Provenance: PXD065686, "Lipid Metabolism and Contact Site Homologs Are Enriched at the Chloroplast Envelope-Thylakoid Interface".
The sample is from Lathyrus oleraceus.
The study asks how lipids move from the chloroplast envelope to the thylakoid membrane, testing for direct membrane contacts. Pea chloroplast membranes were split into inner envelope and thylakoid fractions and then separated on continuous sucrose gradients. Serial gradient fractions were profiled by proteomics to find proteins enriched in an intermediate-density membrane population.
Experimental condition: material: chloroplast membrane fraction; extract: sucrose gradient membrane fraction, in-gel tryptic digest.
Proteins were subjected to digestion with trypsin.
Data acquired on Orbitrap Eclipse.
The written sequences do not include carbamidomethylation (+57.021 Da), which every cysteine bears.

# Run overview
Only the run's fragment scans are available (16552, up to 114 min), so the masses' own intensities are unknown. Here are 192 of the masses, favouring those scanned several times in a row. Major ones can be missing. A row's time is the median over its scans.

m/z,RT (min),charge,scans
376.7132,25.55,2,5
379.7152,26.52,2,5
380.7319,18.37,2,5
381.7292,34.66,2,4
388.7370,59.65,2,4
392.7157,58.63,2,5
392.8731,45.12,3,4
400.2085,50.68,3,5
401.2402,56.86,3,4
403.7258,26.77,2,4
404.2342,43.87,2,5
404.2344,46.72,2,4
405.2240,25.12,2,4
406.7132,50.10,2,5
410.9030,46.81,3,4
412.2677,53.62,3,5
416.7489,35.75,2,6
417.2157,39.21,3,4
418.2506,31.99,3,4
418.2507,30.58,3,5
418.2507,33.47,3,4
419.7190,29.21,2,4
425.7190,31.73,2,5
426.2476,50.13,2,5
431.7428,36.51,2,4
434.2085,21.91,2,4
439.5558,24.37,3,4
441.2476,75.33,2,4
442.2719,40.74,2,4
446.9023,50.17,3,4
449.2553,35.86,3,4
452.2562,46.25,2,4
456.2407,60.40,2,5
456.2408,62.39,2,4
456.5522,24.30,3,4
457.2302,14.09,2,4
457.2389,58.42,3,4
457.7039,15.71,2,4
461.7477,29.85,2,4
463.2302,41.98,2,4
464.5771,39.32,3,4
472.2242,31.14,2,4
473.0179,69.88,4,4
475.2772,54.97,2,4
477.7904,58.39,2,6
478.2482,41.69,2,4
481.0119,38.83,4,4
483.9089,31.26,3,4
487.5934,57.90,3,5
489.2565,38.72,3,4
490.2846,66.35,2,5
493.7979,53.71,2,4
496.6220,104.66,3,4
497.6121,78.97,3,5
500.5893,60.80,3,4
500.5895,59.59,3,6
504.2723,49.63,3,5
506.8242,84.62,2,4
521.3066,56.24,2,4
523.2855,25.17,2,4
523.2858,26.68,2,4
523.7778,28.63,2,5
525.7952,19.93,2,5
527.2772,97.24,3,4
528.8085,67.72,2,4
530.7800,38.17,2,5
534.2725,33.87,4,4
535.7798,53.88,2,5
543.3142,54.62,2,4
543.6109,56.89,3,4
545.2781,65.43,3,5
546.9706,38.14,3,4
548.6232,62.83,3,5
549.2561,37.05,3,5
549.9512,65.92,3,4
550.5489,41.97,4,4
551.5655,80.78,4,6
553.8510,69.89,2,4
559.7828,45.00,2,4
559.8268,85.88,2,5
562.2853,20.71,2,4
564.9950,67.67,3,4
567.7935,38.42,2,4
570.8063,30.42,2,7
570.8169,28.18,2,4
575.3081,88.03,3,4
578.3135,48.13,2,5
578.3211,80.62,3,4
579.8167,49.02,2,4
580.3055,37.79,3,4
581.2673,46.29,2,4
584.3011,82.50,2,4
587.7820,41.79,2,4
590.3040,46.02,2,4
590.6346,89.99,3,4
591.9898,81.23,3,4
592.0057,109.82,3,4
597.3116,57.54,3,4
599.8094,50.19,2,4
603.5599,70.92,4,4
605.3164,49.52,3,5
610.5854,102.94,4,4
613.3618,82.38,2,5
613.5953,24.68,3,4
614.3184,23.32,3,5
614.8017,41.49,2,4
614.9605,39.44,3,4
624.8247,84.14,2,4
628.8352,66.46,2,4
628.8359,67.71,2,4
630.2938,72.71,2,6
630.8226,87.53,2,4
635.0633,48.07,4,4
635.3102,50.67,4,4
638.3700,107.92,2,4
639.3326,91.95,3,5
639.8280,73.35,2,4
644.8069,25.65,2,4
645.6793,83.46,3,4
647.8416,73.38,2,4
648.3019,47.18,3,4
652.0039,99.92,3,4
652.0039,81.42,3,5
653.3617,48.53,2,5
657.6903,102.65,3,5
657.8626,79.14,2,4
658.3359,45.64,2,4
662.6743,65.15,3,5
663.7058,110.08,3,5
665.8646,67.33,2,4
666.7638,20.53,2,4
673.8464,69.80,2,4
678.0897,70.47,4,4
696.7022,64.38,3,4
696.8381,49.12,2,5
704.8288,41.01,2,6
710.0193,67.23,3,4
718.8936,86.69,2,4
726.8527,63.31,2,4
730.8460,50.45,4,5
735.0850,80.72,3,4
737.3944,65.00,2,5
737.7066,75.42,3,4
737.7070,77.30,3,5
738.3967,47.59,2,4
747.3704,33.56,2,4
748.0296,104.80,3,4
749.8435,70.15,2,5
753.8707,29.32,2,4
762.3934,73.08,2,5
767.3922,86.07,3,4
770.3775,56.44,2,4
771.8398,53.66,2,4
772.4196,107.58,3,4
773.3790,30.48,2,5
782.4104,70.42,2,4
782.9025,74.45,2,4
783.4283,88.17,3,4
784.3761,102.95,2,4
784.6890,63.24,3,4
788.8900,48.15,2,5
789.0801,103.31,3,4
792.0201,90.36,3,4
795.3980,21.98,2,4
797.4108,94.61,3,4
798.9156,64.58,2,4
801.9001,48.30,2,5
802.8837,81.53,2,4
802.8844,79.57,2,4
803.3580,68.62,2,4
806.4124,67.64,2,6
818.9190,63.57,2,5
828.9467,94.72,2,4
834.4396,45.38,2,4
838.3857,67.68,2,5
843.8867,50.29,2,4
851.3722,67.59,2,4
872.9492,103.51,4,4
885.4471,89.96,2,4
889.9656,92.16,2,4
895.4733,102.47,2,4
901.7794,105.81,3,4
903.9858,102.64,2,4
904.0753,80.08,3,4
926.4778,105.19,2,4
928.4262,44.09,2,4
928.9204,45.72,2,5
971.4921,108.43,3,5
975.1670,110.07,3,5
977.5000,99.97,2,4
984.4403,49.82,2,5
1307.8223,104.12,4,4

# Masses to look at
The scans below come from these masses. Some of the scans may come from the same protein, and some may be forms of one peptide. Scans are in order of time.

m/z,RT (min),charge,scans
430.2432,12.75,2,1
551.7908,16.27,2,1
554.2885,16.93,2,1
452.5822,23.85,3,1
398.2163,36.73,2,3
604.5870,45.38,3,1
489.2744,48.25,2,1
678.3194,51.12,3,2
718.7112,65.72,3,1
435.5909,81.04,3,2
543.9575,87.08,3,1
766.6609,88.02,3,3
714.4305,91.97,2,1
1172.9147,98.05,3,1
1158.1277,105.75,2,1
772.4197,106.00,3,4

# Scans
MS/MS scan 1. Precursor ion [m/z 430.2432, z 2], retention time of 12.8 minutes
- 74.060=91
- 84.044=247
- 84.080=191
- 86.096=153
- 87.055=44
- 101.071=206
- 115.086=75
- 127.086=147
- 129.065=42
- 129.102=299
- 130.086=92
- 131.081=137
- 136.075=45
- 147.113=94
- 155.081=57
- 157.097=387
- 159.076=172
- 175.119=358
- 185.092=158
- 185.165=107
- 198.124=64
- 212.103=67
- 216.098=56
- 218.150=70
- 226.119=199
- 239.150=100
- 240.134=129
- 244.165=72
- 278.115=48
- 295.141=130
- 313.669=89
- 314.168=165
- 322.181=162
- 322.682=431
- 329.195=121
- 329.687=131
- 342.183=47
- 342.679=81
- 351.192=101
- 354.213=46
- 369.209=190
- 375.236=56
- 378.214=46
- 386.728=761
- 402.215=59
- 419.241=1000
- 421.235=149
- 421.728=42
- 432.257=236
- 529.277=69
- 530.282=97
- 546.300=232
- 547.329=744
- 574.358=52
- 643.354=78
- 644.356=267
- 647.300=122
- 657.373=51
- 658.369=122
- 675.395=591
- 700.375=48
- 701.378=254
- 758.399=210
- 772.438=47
Annotated peaks:
* 84.044 = imm. Q-NH3
* 84.080 = imm. K-NH3
* 101.071 = imm. Q
* 157.097 = a2
* 175.119 = y1
* 185.092 = b2
* 198.124 = PQ-CO internal
* 226.119 = PQ internal
* 295.141 = b3-H2O
* 322.181 = y2
* 329.687 = y5-NH3++
* 354.213 = PQK internal
* 378.214 = y6-NH3++
* 386.728 = y6++
* 402.215 = y3-NH3
* 419.241 = y3
* 421.235 = p-H2O++
* 421.728 = p-NH3++
* 547.329 = y4
* 658.369 = y5-NH3
* 675.395 = y5
* 772.438 = y6
Assignment: SPQKPFR [confident, 99%]
Protein: Chromophore lyase CRL, chloroplastic (KIW84_051812, A0A9D4WL17)
Likely co-fragmented peptide: TGGPNGSIR [z=2] - b2 159.076, b3 216.098, y3 375.236, y4 432.257, y5 546.300, y6 643.354, y7 700.375

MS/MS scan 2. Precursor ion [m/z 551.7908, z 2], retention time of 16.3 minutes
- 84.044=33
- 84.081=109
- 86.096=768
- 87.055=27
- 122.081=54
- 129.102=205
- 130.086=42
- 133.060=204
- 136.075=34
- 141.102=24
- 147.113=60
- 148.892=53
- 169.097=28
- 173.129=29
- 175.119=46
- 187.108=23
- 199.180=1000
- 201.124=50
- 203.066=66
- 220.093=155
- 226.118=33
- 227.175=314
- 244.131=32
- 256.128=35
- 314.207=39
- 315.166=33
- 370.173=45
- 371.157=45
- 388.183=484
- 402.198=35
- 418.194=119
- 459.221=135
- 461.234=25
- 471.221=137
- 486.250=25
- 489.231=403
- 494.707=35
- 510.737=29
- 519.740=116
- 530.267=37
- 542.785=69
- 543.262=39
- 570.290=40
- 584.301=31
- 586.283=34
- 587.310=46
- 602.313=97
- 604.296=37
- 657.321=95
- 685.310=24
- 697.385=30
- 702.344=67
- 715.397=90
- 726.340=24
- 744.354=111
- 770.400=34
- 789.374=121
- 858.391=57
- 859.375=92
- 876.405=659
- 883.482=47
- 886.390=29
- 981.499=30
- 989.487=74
Annotated peaks:
* 84.081 = imm. K-NH3
* 86.096 = imm. L/I
* 87.055 = imm. N
* 133.060 = y1
* 141.102 = AP-CO internal
* 169.097 = AP internal
* 173.129 = LS-CO internal
* 199.180 = a2
* 201.124 = LS internal
* 203.066 = y2-NH3
* 220.093 = y2
* 227.175 = b2
* 244.131 = DK internal
* 256.128 = PAS internal
* 314.207 = b3
* 315.166 = DKA internal
* 370.173 = y4-H2O
* 371.157 = y4-NH3
* 388.183 = y4
* 402.198 = SDKA internal
* 418.194 = SSDK internal
* 459.221 = y5
* 542.785 = p-H2O++
* 570.290 = y6-NH3
* 587.310 = y6
* 685.310 = y7-NH3
* 697.385 = b7-H2O
* 702.344 = y7
* 715.397 = b7
* 789.374 = y8
* 858.391 = y9-H2O
* 859.375 = y9-NH3
* 876.405 = y9
* 883.482 = b9
* 989.487 = y10
Assignment: ILSSDKAPASN [confident, 99%]
Protein: Myb-like domain-containing protein (KIW84_054049, A0A9D5AGZ2)

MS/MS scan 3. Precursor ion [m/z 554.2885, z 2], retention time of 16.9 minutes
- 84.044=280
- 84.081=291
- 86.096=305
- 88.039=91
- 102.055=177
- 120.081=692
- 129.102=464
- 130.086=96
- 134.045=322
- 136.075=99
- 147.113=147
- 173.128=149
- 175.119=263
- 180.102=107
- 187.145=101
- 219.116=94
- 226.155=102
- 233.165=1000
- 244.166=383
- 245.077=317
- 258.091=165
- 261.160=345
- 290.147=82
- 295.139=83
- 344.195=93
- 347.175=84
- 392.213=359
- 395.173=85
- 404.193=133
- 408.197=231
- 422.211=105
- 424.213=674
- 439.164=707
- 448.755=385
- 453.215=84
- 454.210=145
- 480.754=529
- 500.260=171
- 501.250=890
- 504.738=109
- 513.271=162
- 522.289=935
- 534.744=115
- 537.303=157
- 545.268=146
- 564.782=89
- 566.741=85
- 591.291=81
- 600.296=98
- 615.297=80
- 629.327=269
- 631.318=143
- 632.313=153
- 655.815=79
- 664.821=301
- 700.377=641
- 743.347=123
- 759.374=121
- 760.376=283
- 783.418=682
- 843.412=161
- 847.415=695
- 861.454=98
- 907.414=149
Annotated peaks:
* 84.081 = imm. K-NH3
* 86.096 = imm. L/I
* 120.081 = imm. F
* 129.102 = y1-H2O
* 130.086 = y1-NH3
* 147.113 = y1
* 226.155 = y2-H2O
* 233.165 = a2
* 244.166 = y2
* 258.091 = PC internal
* 261.160 = b2
* 344.195 = b3-CH4SO
* 347.175 = M[Oxidation]AK internal
* 392.213 = y7-CH4SO++
* 404.193 = y3
* 408.197 = b3
* 424.213 = y7++
* 448.755 = y8-CH4SO++
* 480.754 = y8++
* 501.250 = y4
* 522.289 = p-CH4SO++
* 700.377 = y6
* 783.418 = y7-CH4SO
* 847.415 = y7
Assignment: FLM[Oxidation]AKPCPK [confident, 99%]
Protein: Chromophore lyase CRL, chloroplastic (KIW84_051812, A0A9D4WL17)

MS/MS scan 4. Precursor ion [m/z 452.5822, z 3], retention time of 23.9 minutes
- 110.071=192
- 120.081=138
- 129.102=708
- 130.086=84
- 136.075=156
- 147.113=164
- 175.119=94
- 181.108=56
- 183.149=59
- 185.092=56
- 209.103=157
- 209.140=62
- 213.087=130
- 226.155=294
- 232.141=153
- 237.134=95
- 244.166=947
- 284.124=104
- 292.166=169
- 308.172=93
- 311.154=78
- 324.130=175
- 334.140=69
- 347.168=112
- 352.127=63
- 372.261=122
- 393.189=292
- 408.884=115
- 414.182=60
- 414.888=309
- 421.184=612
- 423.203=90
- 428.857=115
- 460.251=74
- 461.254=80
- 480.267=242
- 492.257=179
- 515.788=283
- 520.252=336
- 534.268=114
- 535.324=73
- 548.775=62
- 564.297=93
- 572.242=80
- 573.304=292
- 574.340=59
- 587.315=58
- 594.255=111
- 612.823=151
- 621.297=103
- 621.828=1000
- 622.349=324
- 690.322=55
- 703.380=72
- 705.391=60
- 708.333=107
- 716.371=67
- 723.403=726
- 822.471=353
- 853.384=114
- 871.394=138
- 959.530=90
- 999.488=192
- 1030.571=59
Annotated peaks:
* 110.071 = imm. H
* 129.102 = y1-H2O
* 130.086 = y1-NH3
* 136.075 = imm. Y
* 147.113 = y1
* 181.108 = AH-CO internal
* 183.149 = a2
* 185.092 = PD-CO internal
* 209.103 = AH internal
* 209.140 = HV-CO internal
* 213.087 = PD internal
* 226.155 = y2-H2O
* 237.134 = HV internal
* 244.166 = y2
* 284.124 = PDA internal
* 292.166 = YK internal
* 308.172 = AHV internal
* 324.130 = DAH internal
* 372.261 = y3
* 414.888 = y11+++
* 421.184 = PDAH internal
* 480.267 = y8++
* 515.788 = y9++
* 520.252 = PDAHV internal
* 534.268 = b5
* 535.324 = y4
* 564.297 = y10-H2O++
* 573.304 = y10++
* 612.823 = y11-H2O++
* 621.297 = PDAHVT internal
* 621.828 = y11++
* 705.391 = y6-H2O
* 716.371 = b7-H2O
* 723.403 = y6
* 822.471 = y7
* 959.530 = y8
* 1030.571 = y9
Assignment: LPDAHVTSYKPK [confident, 99%]
Protein: Photosynthetic NDH subunit of subcomplex B 2, chloroplastic (KIW84_032995, A0A9D4XZ08)

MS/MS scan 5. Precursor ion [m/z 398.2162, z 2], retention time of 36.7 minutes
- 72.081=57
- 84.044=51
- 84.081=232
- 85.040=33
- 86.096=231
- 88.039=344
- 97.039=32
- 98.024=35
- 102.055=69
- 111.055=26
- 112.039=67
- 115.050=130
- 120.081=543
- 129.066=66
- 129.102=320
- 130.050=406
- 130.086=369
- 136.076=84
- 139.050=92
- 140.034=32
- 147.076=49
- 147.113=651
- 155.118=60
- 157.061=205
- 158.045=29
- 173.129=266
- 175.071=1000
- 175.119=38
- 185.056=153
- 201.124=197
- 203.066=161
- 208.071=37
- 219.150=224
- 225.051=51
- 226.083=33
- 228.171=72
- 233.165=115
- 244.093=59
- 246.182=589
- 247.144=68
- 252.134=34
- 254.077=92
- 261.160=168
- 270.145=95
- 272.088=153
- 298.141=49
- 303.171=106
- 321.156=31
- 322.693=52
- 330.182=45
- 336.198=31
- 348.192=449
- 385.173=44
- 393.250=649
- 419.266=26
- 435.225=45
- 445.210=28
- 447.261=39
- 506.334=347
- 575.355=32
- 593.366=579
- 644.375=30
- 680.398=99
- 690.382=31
Annotated peaks:
* 72.081 = imm. V
* 84.081 = imm. K-NH3
* 86.096 = imm. L/I
* 88.039 = a1
* 120.081 = imm. F
* 129.102 = y1-H2O
* 130.086 = y1-NH3
* 147.113 = y1
* 173.129 = SL-CO internal
* 175.071 = a2
* 185.056 = b2-H2O
* 201.124 = SL internal
* 203.066 = b2
* 219.150 = FV-CO internal
* 228.171 = y2-H2O
* 233.165 = LF-CO internal
* 246.182 = y2
* 247.144 = FV internal
* 261.160 = LF internal
* 272.088 = b3-H2O
* 330.182 = SLF-H2O internal
* 348.192 = SLF internal
* 385.173 = b4-H2O
* 393.250 = y3
* 435.225 = SSLF internal
* 447.261 = SLFV internal
* 506.334 = y4
* 575.355 = y5-H2O
* 593.366 = y5
* 680.398 = y6
Assignment: DSSLFVK [confident, 99%]
Protein: Armadillo-like repeats domain-containing protein (KIW84_063209, A0A9D4W7Y8)

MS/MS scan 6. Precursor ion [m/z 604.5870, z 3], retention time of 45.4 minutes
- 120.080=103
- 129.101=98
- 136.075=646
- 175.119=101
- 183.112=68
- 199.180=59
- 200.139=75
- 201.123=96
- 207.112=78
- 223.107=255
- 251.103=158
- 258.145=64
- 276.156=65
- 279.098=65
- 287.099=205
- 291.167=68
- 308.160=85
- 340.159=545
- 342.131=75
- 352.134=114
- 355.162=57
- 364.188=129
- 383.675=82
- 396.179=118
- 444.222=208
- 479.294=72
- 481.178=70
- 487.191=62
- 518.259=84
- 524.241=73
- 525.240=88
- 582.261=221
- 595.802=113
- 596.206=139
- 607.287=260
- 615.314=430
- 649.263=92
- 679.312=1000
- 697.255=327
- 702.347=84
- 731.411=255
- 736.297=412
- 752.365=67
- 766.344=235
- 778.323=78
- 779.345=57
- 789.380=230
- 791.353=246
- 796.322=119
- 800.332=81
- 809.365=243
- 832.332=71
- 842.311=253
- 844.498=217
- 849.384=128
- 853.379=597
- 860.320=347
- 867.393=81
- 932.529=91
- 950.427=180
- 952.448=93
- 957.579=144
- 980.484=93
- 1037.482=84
Annotated peaks:
* 120.080 = imm. F
* 129.101 = y1-H2O
* 136.075 = imm. Y
* 291.167 = y3
* 308.160 = y7-CH4SO++
* 340.159 = y7++
* 352.134 = b3
* 364.188 = TYV internal
* 383.675 = y8++
* 481.178 = b4
* 518.259 = y6-CH4SO
* 525.240 = y5
* 582.261 = y6
* 596.206 = b5
* 615.314 = y7-CH4SO
* 679.312 = y7
* 697.255 = b6
* 702.347 = y8-CH4SO
* 766.344 = y8
* 789.380 = y9-CH4SO
* 796.322 = b7-CH4SO
* 842.311 = b7-H2O
* 853.379 = y9
* 860.320 = b7
* 952.448 = y10
Assignment: M[Oxidation]GFEDTYVSSPGSM[Oxidation]SGK [confident, 99%]
Protein: Photosynthetic NDH subunit of subcomplex B 2, chloroplastic (KIW84_032995, A0A9D4XZ08)

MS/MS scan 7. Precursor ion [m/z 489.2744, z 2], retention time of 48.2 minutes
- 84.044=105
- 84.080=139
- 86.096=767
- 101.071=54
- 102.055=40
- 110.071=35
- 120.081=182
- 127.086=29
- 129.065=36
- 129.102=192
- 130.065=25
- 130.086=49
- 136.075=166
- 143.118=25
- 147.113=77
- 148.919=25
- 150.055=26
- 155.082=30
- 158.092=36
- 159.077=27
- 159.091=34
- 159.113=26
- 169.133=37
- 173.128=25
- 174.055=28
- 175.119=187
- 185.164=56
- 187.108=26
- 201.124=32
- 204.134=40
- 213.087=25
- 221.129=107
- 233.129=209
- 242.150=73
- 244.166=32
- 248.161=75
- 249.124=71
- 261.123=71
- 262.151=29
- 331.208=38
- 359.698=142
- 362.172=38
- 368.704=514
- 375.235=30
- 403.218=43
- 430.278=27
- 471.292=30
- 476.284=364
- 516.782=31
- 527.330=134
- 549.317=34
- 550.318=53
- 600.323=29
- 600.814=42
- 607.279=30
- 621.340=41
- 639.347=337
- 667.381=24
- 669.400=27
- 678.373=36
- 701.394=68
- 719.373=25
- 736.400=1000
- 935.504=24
Annotated peaks:
* 86.096 = imm. L/I
* 101.071 = a2
* 129.065 = b2
* 136.075 = imm. Y
* 158.092 = y1-NH3
* 173.128 = LS-CO internal
* 175.119 = y1
* 201.124 = LS internal
* 233.129 = PY-CO internal
* 242.150 = b3
* 261.123 = PY internal
* 262.151 = y2
* 359.698 = y6-H2O++
* 362.172 = PYT internal
* 368.704 = y6++
* 375.235 = y3
* 476.284 = y4
* 621.340 = y5-H2O
* 639.347 = y5
* 719.373 = y6-NH3
* 736.400 = y6
Assignment: AGIPYTLSR [confident, 99%]
Protein: VOC domain-containing protein (KIW84_040607, A0A9D4XAH5)

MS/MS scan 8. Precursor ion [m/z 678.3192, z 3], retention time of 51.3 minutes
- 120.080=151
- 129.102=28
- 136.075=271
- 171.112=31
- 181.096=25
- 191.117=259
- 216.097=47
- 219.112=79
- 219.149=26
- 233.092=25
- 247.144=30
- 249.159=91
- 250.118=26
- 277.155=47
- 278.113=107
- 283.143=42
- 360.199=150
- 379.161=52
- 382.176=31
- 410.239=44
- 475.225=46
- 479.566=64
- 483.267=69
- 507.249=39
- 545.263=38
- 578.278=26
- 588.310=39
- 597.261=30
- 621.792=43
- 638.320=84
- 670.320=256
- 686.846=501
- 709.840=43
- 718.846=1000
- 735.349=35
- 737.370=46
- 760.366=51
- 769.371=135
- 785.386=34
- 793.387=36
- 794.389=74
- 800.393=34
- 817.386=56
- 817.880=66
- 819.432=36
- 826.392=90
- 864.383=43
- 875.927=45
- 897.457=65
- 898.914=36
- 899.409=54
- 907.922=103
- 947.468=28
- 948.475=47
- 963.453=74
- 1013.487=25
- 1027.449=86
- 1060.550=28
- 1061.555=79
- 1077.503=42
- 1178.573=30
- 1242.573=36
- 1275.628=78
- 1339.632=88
Annotated peaks:
* 120.080 = imm. F
* 136.075 = imm. Y
* 191.117 = a2
* 216.097 = NT internal
* 219.112 = b2
* 250.118 = YN-CO internal
* 278.113 = YN internal
* 360.199 = y3
* 379.161 = YNT internal
* 382.176 = b3
* 410.239 = PPSK internal
* 475.225 = y4
* 578.278 = y9++
* 588.310 = y5
* 597.261 = b5
* 621.792 = y10++
* 638.320 = y11-CH4SO++
* 670.320 = y11++
* 686.846 = y12-CH4SO++
* 709.840 = y12-H2O++
* 718.846 = y12++
* 735.349 = y6
* 737.370 = y13-CH4SO++
* 760.366 = y13-H2O++
* 769.371 = y13++
* 794.389 = y14-CH4SO++
* 800.393 = y7-CH4SO
* 817.386 = y14-H2O++
* 817.880 = y14-NH3++
* 826.392 = y14++
* 864.383 = y7
* 875.927 = y15-CH4SO++
* 898.914 = y15-H2O++
* 899.409 = y15-NH3++
* 907.922 = y15++
* 963.453 = y8-CH4SO
* 1027.449 = y8
* 1178.573 = y10-CH4SO
* 1242.573 = y10
* 1275.628 = y11-CH4SO
* 1339.632 = y11
Assignment: AFYNTPPSKYEM[Oxidation]IDQGR [confident, 99%]
Protein: Photosynthetic NDH subunit of subcomplex B 2, chloroplastic (KIW84_032995, A0A9D4XZ08)

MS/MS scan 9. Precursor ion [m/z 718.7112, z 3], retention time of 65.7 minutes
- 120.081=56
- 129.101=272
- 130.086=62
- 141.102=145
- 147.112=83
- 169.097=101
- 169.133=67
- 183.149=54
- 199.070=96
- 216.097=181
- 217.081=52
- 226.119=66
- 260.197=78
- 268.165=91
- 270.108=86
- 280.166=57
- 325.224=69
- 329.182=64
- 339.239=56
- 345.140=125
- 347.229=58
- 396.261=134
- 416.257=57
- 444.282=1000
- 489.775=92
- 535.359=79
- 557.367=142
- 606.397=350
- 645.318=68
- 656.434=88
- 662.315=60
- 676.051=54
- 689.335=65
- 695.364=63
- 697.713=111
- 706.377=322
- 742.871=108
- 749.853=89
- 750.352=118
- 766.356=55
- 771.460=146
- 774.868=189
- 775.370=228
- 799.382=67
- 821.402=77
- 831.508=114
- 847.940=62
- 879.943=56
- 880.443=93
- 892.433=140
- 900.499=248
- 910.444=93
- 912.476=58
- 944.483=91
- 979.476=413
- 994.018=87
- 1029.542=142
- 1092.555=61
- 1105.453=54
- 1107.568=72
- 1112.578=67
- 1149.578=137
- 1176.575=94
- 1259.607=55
Annotated peaks:
* 129.101 = y1-H2O
* 130.086 = y1-NH3
* 141.102 = a2
* 147.112 = y1
* 169.097 = b2
* 226.119 = PQ internal
* 260.197 = y2
* 268.165 = b3
* 325.224 = PVK internal
* 339.239 = KPL internal
* 347.229 = y3
* 396.261 = b4
* 416.257 = b8++
* 444.282 = y4
* 489.775 = b9++
* 535.359 = PVKPL internal
* 557.367 = y5
* 606.397 = b6
* 656.434 = y6
* 662.315 = y11++
* 742.871 = y13-CH4SO++
* 749.853 = b13++
* 750.352 = b13++ iso1
* 766.356 = y13-NH3++
* 771.460 = y7
* 774.868 = y13++
* 775.370 = y13++ iso1
* 799.382 = b14++
* 831.508 = b8
* 847.940 = y15-CH4SO++
* 879.943 = y15++
* 880.443 = y15++ iso1
* 900.499 = y8
* 1029.542 = y9
* 1107.568 = b10-H2O
* 1112.578 = y10-CH4SO
* 1176.575 = y10
Assignment: APVKPLPQM[Oxidation]M[Oxidation]EEDVIPSLK [confident, 99%]
Protein: Uncharacterized protein (KIW84_045392, A0A9D4XNQ1)

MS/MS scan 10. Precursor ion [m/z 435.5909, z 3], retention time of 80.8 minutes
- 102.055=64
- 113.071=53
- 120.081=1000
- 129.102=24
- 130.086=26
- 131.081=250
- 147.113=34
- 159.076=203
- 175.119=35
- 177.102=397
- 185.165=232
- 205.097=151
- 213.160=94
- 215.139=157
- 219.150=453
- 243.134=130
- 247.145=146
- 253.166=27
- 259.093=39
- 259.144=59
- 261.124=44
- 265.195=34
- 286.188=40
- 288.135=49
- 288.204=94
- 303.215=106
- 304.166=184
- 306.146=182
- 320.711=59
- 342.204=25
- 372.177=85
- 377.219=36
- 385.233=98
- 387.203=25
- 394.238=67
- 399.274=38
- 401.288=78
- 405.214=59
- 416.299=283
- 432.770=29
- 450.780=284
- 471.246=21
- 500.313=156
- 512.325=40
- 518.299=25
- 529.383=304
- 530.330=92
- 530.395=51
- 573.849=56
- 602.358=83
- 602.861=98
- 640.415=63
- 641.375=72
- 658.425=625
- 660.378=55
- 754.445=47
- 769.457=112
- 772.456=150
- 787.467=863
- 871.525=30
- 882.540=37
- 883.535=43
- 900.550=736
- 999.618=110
Annotated peaks:
* 102.055 = imm. E
* 120.081 = imm. F
* 129.102 = y1-H2O
* 130.086 = y1-NH3
* 131.081 = a2
* 147.113 = y1
* 159.076 = b2
* 177.102 = GF-CO internal
* 185.165 = VL-CO internal
* 205.097 = GF internal
* 213.160 = VL internal
* 215.139 = LE-CO internal
* 219.150 = FV-CO internal
* 243.134 = LE internal
* 247.145 = FV internal
* 259.093 = EE internal
* 265.195 = y4++
* 286.188 = y2-NH3
* 288.135 = b3-H2O
* 303.215 = y2
* 304.166 = GFV internal
* 306.146 = b3
* 320.711 = y5-H2O++
* 342.204 = VLE internal
* 372.177 = LEE internal
* 377.219 = a4
* 385.233 = y6-H2O++
* 387.203 = b4-H2O
* 394.238 = y6++
* 399.274 = y3-NH3
* 405.214 = b4
* 416.299 = y3
* 450.780 = y7++
* 471.246 = VLEE internal
* 500.313 = y8++
* 518.299 = b5
* 529.383 = y4
* 573.849 = y9++
* 602.358 = y10++
* 602.861 = y10++ iso1
* 640.415 = y5-H2O
* 658.425 = y5
* 769.457 = y6-H2O
* 787.467 = y6
* 882.540 = y7-H2O
* 883.535 = y7-NH3
* 900.550 = y7
* 999.618 = y8
Assignment: TGFVLEEILRK [confident, 99%]
Protein: Armadillo-like repeats domain-containing protein (KIW84_063209, A0A9D4W7Y8)

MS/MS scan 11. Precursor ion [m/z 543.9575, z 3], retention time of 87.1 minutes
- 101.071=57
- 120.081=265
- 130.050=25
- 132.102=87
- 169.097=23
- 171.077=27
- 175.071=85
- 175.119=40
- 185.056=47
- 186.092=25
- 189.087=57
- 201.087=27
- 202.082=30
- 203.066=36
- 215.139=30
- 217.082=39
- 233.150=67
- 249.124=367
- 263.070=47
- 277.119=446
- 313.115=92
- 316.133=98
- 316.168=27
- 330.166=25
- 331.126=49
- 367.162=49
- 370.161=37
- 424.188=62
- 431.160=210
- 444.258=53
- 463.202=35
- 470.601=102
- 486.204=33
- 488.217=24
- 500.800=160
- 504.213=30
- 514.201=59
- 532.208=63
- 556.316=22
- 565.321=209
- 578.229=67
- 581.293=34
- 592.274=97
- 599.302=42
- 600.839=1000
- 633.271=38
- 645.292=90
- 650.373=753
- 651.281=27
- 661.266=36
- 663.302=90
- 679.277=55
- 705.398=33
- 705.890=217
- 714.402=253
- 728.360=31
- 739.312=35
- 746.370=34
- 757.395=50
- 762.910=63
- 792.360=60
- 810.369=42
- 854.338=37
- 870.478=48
Annotated peaks:
* 101.071 = imm. Q
* 175.071 = a2
* 175.119 = y1
* 185.056 = b2-H2O
* 201.087 = AE internal
* 203.066 = b2
* 313.115 = b3-H2O
* 330.166 = EIS internal
* 331.126 = b3
* 444.258 = y7++
* 500.800 = y8++
* 556.316 = y9-H2O++
* 565.321 = y9++
* 600.839 = y10++
* 650.373 = y11++
* 705.398 = y12-H2O++
* 705.890 = y12-NH3++
* 714.402 = y12++
* 757.395 = y6-NH3
* 870.478 = y7-NH3
Assignment: DSQVAEILNEISRR [confident, 99%]
Protein: Armadillo-like repeats domain-containing protein (KIW84_063209, A0A9D4W7Y8)
Likely co-fragmented peptide: FEFPAM[Oxidation]DTL [z=2] - y1 132.102, y2 233.150, b2 277.119, b3 424.188, b5 592.274, y6 663.302, b6 739.312, y7 810.369, b7 854.338

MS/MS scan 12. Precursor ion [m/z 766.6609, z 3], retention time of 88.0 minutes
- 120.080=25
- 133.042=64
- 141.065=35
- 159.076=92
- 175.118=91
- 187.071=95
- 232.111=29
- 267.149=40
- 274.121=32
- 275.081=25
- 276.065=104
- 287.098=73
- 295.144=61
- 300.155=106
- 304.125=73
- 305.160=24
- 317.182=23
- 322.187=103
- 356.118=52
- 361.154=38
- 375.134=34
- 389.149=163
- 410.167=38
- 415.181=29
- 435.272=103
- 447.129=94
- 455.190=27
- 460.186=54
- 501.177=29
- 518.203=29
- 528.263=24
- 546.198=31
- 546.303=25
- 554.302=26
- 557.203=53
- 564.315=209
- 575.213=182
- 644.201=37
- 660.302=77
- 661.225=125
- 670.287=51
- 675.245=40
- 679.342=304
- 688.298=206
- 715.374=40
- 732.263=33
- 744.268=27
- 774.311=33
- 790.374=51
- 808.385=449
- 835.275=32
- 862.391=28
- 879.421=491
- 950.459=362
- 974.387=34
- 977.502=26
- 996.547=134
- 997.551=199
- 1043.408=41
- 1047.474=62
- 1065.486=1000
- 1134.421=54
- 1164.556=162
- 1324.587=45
Annotated peaks: -
Assignment: none found

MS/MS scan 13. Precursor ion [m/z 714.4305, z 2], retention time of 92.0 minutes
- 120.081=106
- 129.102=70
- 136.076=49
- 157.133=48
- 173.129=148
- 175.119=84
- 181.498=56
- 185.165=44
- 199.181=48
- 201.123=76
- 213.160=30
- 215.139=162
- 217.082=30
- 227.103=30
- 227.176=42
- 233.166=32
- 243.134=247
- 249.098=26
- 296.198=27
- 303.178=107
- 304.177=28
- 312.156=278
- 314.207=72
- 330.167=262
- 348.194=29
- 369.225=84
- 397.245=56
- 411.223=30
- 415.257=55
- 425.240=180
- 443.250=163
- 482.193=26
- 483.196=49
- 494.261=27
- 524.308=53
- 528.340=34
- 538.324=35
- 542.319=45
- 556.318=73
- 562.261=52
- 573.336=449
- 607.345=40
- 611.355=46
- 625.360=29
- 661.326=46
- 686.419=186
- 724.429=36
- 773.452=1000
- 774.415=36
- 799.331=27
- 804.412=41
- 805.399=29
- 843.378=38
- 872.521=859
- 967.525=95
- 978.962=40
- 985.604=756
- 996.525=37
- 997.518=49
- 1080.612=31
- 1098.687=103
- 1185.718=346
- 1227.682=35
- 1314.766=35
Annotated peaks:
* 173.129 = SI-CO internal
* 175.119 = y1
* 185.165 = LV-CO internal
* 199.181 = IL-CO internal
* 201.123 = SI internal
* 213.160 = LV internal
* 215.139 = a2
* 217.082 = ES internal
* 227.176 = IL internal
* 243.134 = b2
* 296.198 = SIL-H2O internal
* 312.156 = b3-H2O
* 314.207 = SIL internal
* 330.167 = b3
* 397.245 = VSLP internal
* 415.257 = a4
* 425.240 = b4-H2O
* 443.250 = b4
* 538.324 = b5-H2O
* 573.336 = y5
* 686.419 = y6
* 724.429 = b7-H2O
* 773.452 = y7
* 872.521 = y8
* 985.604 = y9
* 1098.687 = y10
* 1185.718 = y11
* 1314.766 = y12
Assignment: IESILVSLPLTSR [confident, 99%]
Protein: coproporphyrinogen oxidase (KIW84_020037, A0A9D4Y9E5)

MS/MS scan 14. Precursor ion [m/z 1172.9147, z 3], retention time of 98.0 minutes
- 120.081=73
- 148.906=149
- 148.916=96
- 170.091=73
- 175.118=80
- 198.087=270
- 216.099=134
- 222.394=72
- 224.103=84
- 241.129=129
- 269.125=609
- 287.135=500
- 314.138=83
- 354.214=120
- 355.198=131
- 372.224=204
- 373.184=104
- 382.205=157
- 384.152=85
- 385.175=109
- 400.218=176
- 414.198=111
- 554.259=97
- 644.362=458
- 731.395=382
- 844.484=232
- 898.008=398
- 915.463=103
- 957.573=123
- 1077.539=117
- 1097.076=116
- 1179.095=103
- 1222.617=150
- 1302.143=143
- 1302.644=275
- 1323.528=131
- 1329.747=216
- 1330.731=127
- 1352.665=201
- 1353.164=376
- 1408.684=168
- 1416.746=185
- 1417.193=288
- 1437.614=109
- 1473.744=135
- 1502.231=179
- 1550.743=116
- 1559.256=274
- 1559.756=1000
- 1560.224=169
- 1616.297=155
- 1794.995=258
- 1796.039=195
Annotated peaks:
* 120.081 = imm. F
* 198.087 = b3-H2O
* 216.099 = b3
* 269.125 = b4-H2O
* 287.135 = b4
* 314.138 = PSE internal
* 372.224 = a5
* 382.205 = b5-H2O
* 385.175 = PSEA internal
* 400.218 = b5
* 414.198 = NGLQ[Deamidated] internal
* 554.259 = b7-NH3
* 644.362 = y6
* 731.395 = y7
* 844.484 = y8
* 898.008 = y17++
* 957.573 = y9
* 1097.076 = y20++
* 1302.143 = y23++
* 1302.644 = y23++ iso1
* 1329.747 = y12
* 1352.665 = y24++
* 1353.164 = y24++ iso1
* 1408.684 = y25-NH3++
* 1417.193 = y25++
* 1473.744 = y26++
* 1502.231 = y27++
* 1550.743 = y28-NH3++
* 1559.256 = y28++
* 1794.995 = y17
Assignment: GGTAINGLQ[Deamidated]TCSYCTHPPLASPFQILSPSEAIK [tentative, 55%]; else GGTAINGLQTCSYCTHPPLASPFQILSPSEAIK with an M+1 precursor [doubtful, 15%]; else GGTAIN[Deamidated]GLQTCSYCTHPPLASPFQILSPSEAIK [doubtful, 10%]
Protein: Photosynthetic NDH subunit of subcomplex B 2, chloroplastic (KIW84_032995, A0A9D4XZ08), if the peptide is right

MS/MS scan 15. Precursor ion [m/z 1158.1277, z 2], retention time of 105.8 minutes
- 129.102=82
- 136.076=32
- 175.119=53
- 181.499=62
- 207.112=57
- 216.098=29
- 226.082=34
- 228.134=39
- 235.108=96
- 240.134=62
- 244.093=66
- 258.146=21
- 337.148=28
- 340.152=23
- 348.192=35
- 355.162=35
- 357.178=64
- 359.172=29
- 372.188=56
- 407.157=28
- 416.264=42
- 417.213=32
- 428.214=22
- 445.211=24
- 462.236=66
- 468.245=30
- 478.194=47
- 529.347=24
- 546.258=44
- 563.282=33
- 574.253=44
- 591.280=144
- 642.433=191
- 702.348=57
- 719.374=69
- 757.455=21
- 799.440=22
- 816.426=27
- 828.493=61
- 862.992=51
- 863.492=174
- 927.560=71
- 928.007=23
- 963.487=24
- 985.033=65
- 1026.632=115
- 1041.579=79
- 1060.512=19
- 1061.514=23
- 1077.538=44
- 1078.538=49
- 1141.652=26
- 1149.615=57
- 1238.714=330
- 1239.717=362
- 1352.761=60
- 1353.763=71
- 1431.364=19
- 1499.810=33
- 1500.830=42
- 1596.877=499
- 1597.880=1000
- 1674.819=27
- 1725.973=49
Annotated peaks:
* 136.076 = imm. Y
* 175.119 = y1
* 207.112 = a2
* 216.098 = NE-CO internal
* 226.082 = NE-H2O internal
* 228.134 = LN internal
* 235.108 = b2
* 240.134 = EK-H2O internal
* 244.093 = NE internal
* 258.146 = EK internal
* 348.192 = b3
* 357.178 = LNE internal
* 359.172 = PFN internal
* 372.188 = NEK internal
* 416.264 = y3
* 428.214 = ALNE internal
* 445.211 = b4-NH3
* 462.236 = b4
* 529.347 = y4
* 563.282 = a5
* 574.253 = b5-NH3
* 591.280 = b5
* 642.433 = y5
* 702.348 = b6-NH3
* 719.374 = b6
* 757.455 = y6
* 816.426 = b7
* 828.493 = y7
* 862.992 = y15++
* 927.560 = y8
* 963.487 = b8
* 1026.632 = y9
* 1060.512 = b9-NH3
* 1061.514 = b9-NH3 iso1
* 1077.538 = b9
* 1078.538 = b9 iso1
* 1141.652 = y10
* 1149.615 = p-NH3++
* 1238.714 = y11
* 1239.717 = y11 iso1
* 1352.761 = y12
* 1353.763 = y12 iso1
* 1499.810 = y13
* 1596.877 = y14
Assignment: YALNEKPFNPDVVADLIQLR [confident, 99%]
Protein: Armadillo-like repeats domain-containing protein (KIW84_063209, A0A9D4W7Y8)

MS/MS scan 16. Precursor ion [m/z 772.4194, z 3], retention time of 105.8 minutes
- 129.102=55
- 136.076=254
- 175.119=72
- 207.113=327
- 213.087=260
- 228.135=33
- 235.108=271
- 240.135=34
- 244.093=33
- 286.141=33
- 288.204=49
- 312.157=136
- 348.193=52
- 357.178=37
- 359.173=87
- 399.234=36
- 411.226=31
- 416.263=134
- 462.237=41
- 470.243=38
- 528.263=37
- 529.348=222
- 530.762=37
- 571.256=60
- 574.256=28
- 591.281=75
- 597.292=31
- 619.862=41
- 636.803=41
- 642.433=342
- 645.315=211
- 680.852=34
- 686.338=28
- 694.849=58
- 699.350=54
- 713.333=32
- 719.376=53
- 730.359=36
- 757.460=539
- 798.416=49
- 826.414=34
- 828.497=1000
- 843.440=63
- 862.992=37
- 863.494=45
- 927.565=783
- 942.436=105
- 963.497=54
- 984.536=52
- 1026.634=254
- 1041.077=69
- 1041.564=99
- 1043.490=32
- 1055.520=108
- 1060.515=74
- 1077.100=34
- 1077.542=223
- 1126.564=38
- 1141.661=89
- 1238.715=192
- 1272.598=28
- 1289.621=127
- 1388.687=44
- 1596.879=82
The same neutral mass as scan 15, in a different charge state and at about the same time. Recurring here: scan 15's y6, y7, y8, y9, y10, y11, y14 and y15++.
Annotated peaks:
* 136.076 = imm. Y
* 175.119 = y1
* 207.113 = a2
* 213.087 = PD internal
* 228.135 = LN internal
* 235.108 = b2
* 244.093 = NE internal
* 286.141 = VAD internal
* 288.204 = y2
* 312.157 = PDV internal
* 348.193 = b3
* 357.178 = LNE internal
* 359.173 = PFN internal
* 399.234 = y3-NH3
* 411.226 = PDVV internal
* 416.263 = y3
* 462.237 = b4
* 529.348 = y4
* 530.762 = b9-NH3++
* 571.256 = PFNPD internal
* 574.256 = b5-NH3
* 591.281 = b5
* 597.292 = PDVVAD internal
* 619.862 = y11++
* 636.803 = b11-NH3++
* 642.433 = y5
* 645.315 = b11++
* 686.338 = b12-NH3++
* 694.849 = b12++
* 719.376 = b6
* 757.460 = y6
* 798.416 = b7-H2O
* 828.497 = y7
* 862.992 = y15++
* 863.494 = y15++ iso1
* 927.565 = y8
* 963.497 = b8
* 984.536 = y17++
* 1026.634 = y9
* 1041.077 = y18++
* 1060.515 = b9-NH3
* 1077.542 = b9
* 1141.661 = y10
* 1238.715 = y11
* 1272.598 = b11-NH3
* 1289.621 = b11
* 1388.687 = b12
* 1596.879 = y14
Assignment: YALNEKPFNPDVVADLIQLR [confident, 99%]
Protein: Armadillo-like repeats domain-containing protein (KIW84_063209, A0A9D4W7Y8)

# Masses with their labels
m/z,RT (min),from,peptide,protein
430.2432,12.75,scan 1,SPQKPFR,"Chromophore lyase CRL, chloroplastic (A0A9D4WL17)"
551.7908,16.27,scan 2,ILSSDKAPASN,Myb-like domain-containing protein (A0A9D5AGZ2)
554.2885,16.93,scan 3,FLM[Oxidation]AKPCPK,"Chromophore lyase CRL, chloroplastic (A0A9D4WL17)"
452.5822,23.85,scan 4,LPDAHVTSYKPK,"Photosynthetic NDH subunit of subcomplex B 2, chloroplastic (A0A9D4XZ08)"
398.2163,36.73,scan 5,DSSLFVK,Armadillo-like repeats domain-containing protein (A0A9D4W7Y8)
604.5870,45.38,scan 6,M[Oxidation]GFEDTYVSSPGSM[Oxidation]SGK,"Photosynthetic NDH subunit of subcomplex B 2, chloroplastic (A0A9D4XZ08)"
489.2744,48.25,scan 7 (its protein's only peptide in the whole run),AGIPYTLSR,VOC domain-containing protein (A0A9D4XAH5) (rests on one peptide)
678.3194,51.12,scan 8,AFYNTPPSKYEM[Oxidation]IDQGR,"Photosynthetic NDH subunit of subcomplex B 2, chloroplastic (A0A9D4XZ08)"
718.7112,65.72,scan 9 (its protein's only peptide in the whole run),APVKPLPQM[Oxidation]M[Oxidation]EEDVIPSLK,Uncharacterized protein (A0A9D4XNQ1) (rests on one peptide)
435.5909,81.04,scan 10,TGFVLEEILRK,Armadillo-like repeats domain-containing protein (A0A9D4W7Y8)
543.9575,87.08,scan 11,DSQVAEILNEISRR,Armadillo-like repeats domain-containing protein (A0A9D4W7Y8)
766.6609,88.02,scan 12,unassigned,-
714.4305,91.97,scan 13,IESILVSLPLTSR,coproporphyrinogen oxidase (A0A9D4Y9E5)
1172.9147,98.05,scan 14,GGTAINGLQ[Deamidated]TCSYCTHPPLASPFQILSPSEAIK (uncertain),"Photosynthetic NDH subunit of subcomplex B 2, chloroplastic (A0A9D4XZ08), if the peptide is right"
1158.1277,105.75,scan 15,YALNEKPFNPDVVADLIQLR,Armadillo-like repeats domain-containing protein (A0A9D4W7Y8)
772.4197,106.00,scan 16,YALNEKPFNPDVVADLIQLR,Armadillo-like repeats domain-containing protein (A0A9D4W7Y8)

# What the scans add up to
- Scans 1 and 3: 2 peptides of Chromophore lyase CRL, chloroplastic (KIW84_051812, A0A9D4WL17). These scans cover residues 94-100 and 103-111 of its 261 residues.
- Scans 4, 6 and 8: 3 peptides of Photosynthetic NDH subunit of subcomplex B 2, chloroplastic (KIW84_032995, A0A9D4XZ08). These scans cover residues 67-78, 276-292 and 301-317 of its 355 residues. Scan 14 may belong here too.
- Scans 5, 10, 11, 15 and 16: 4 peptides of Armadillo-like repeats domain-containing protein (KIW84_063209, A0A9D4W7Y8). These scans cover residues 182-192, 196-215, 222-235 and 281-287 of its 330 residues.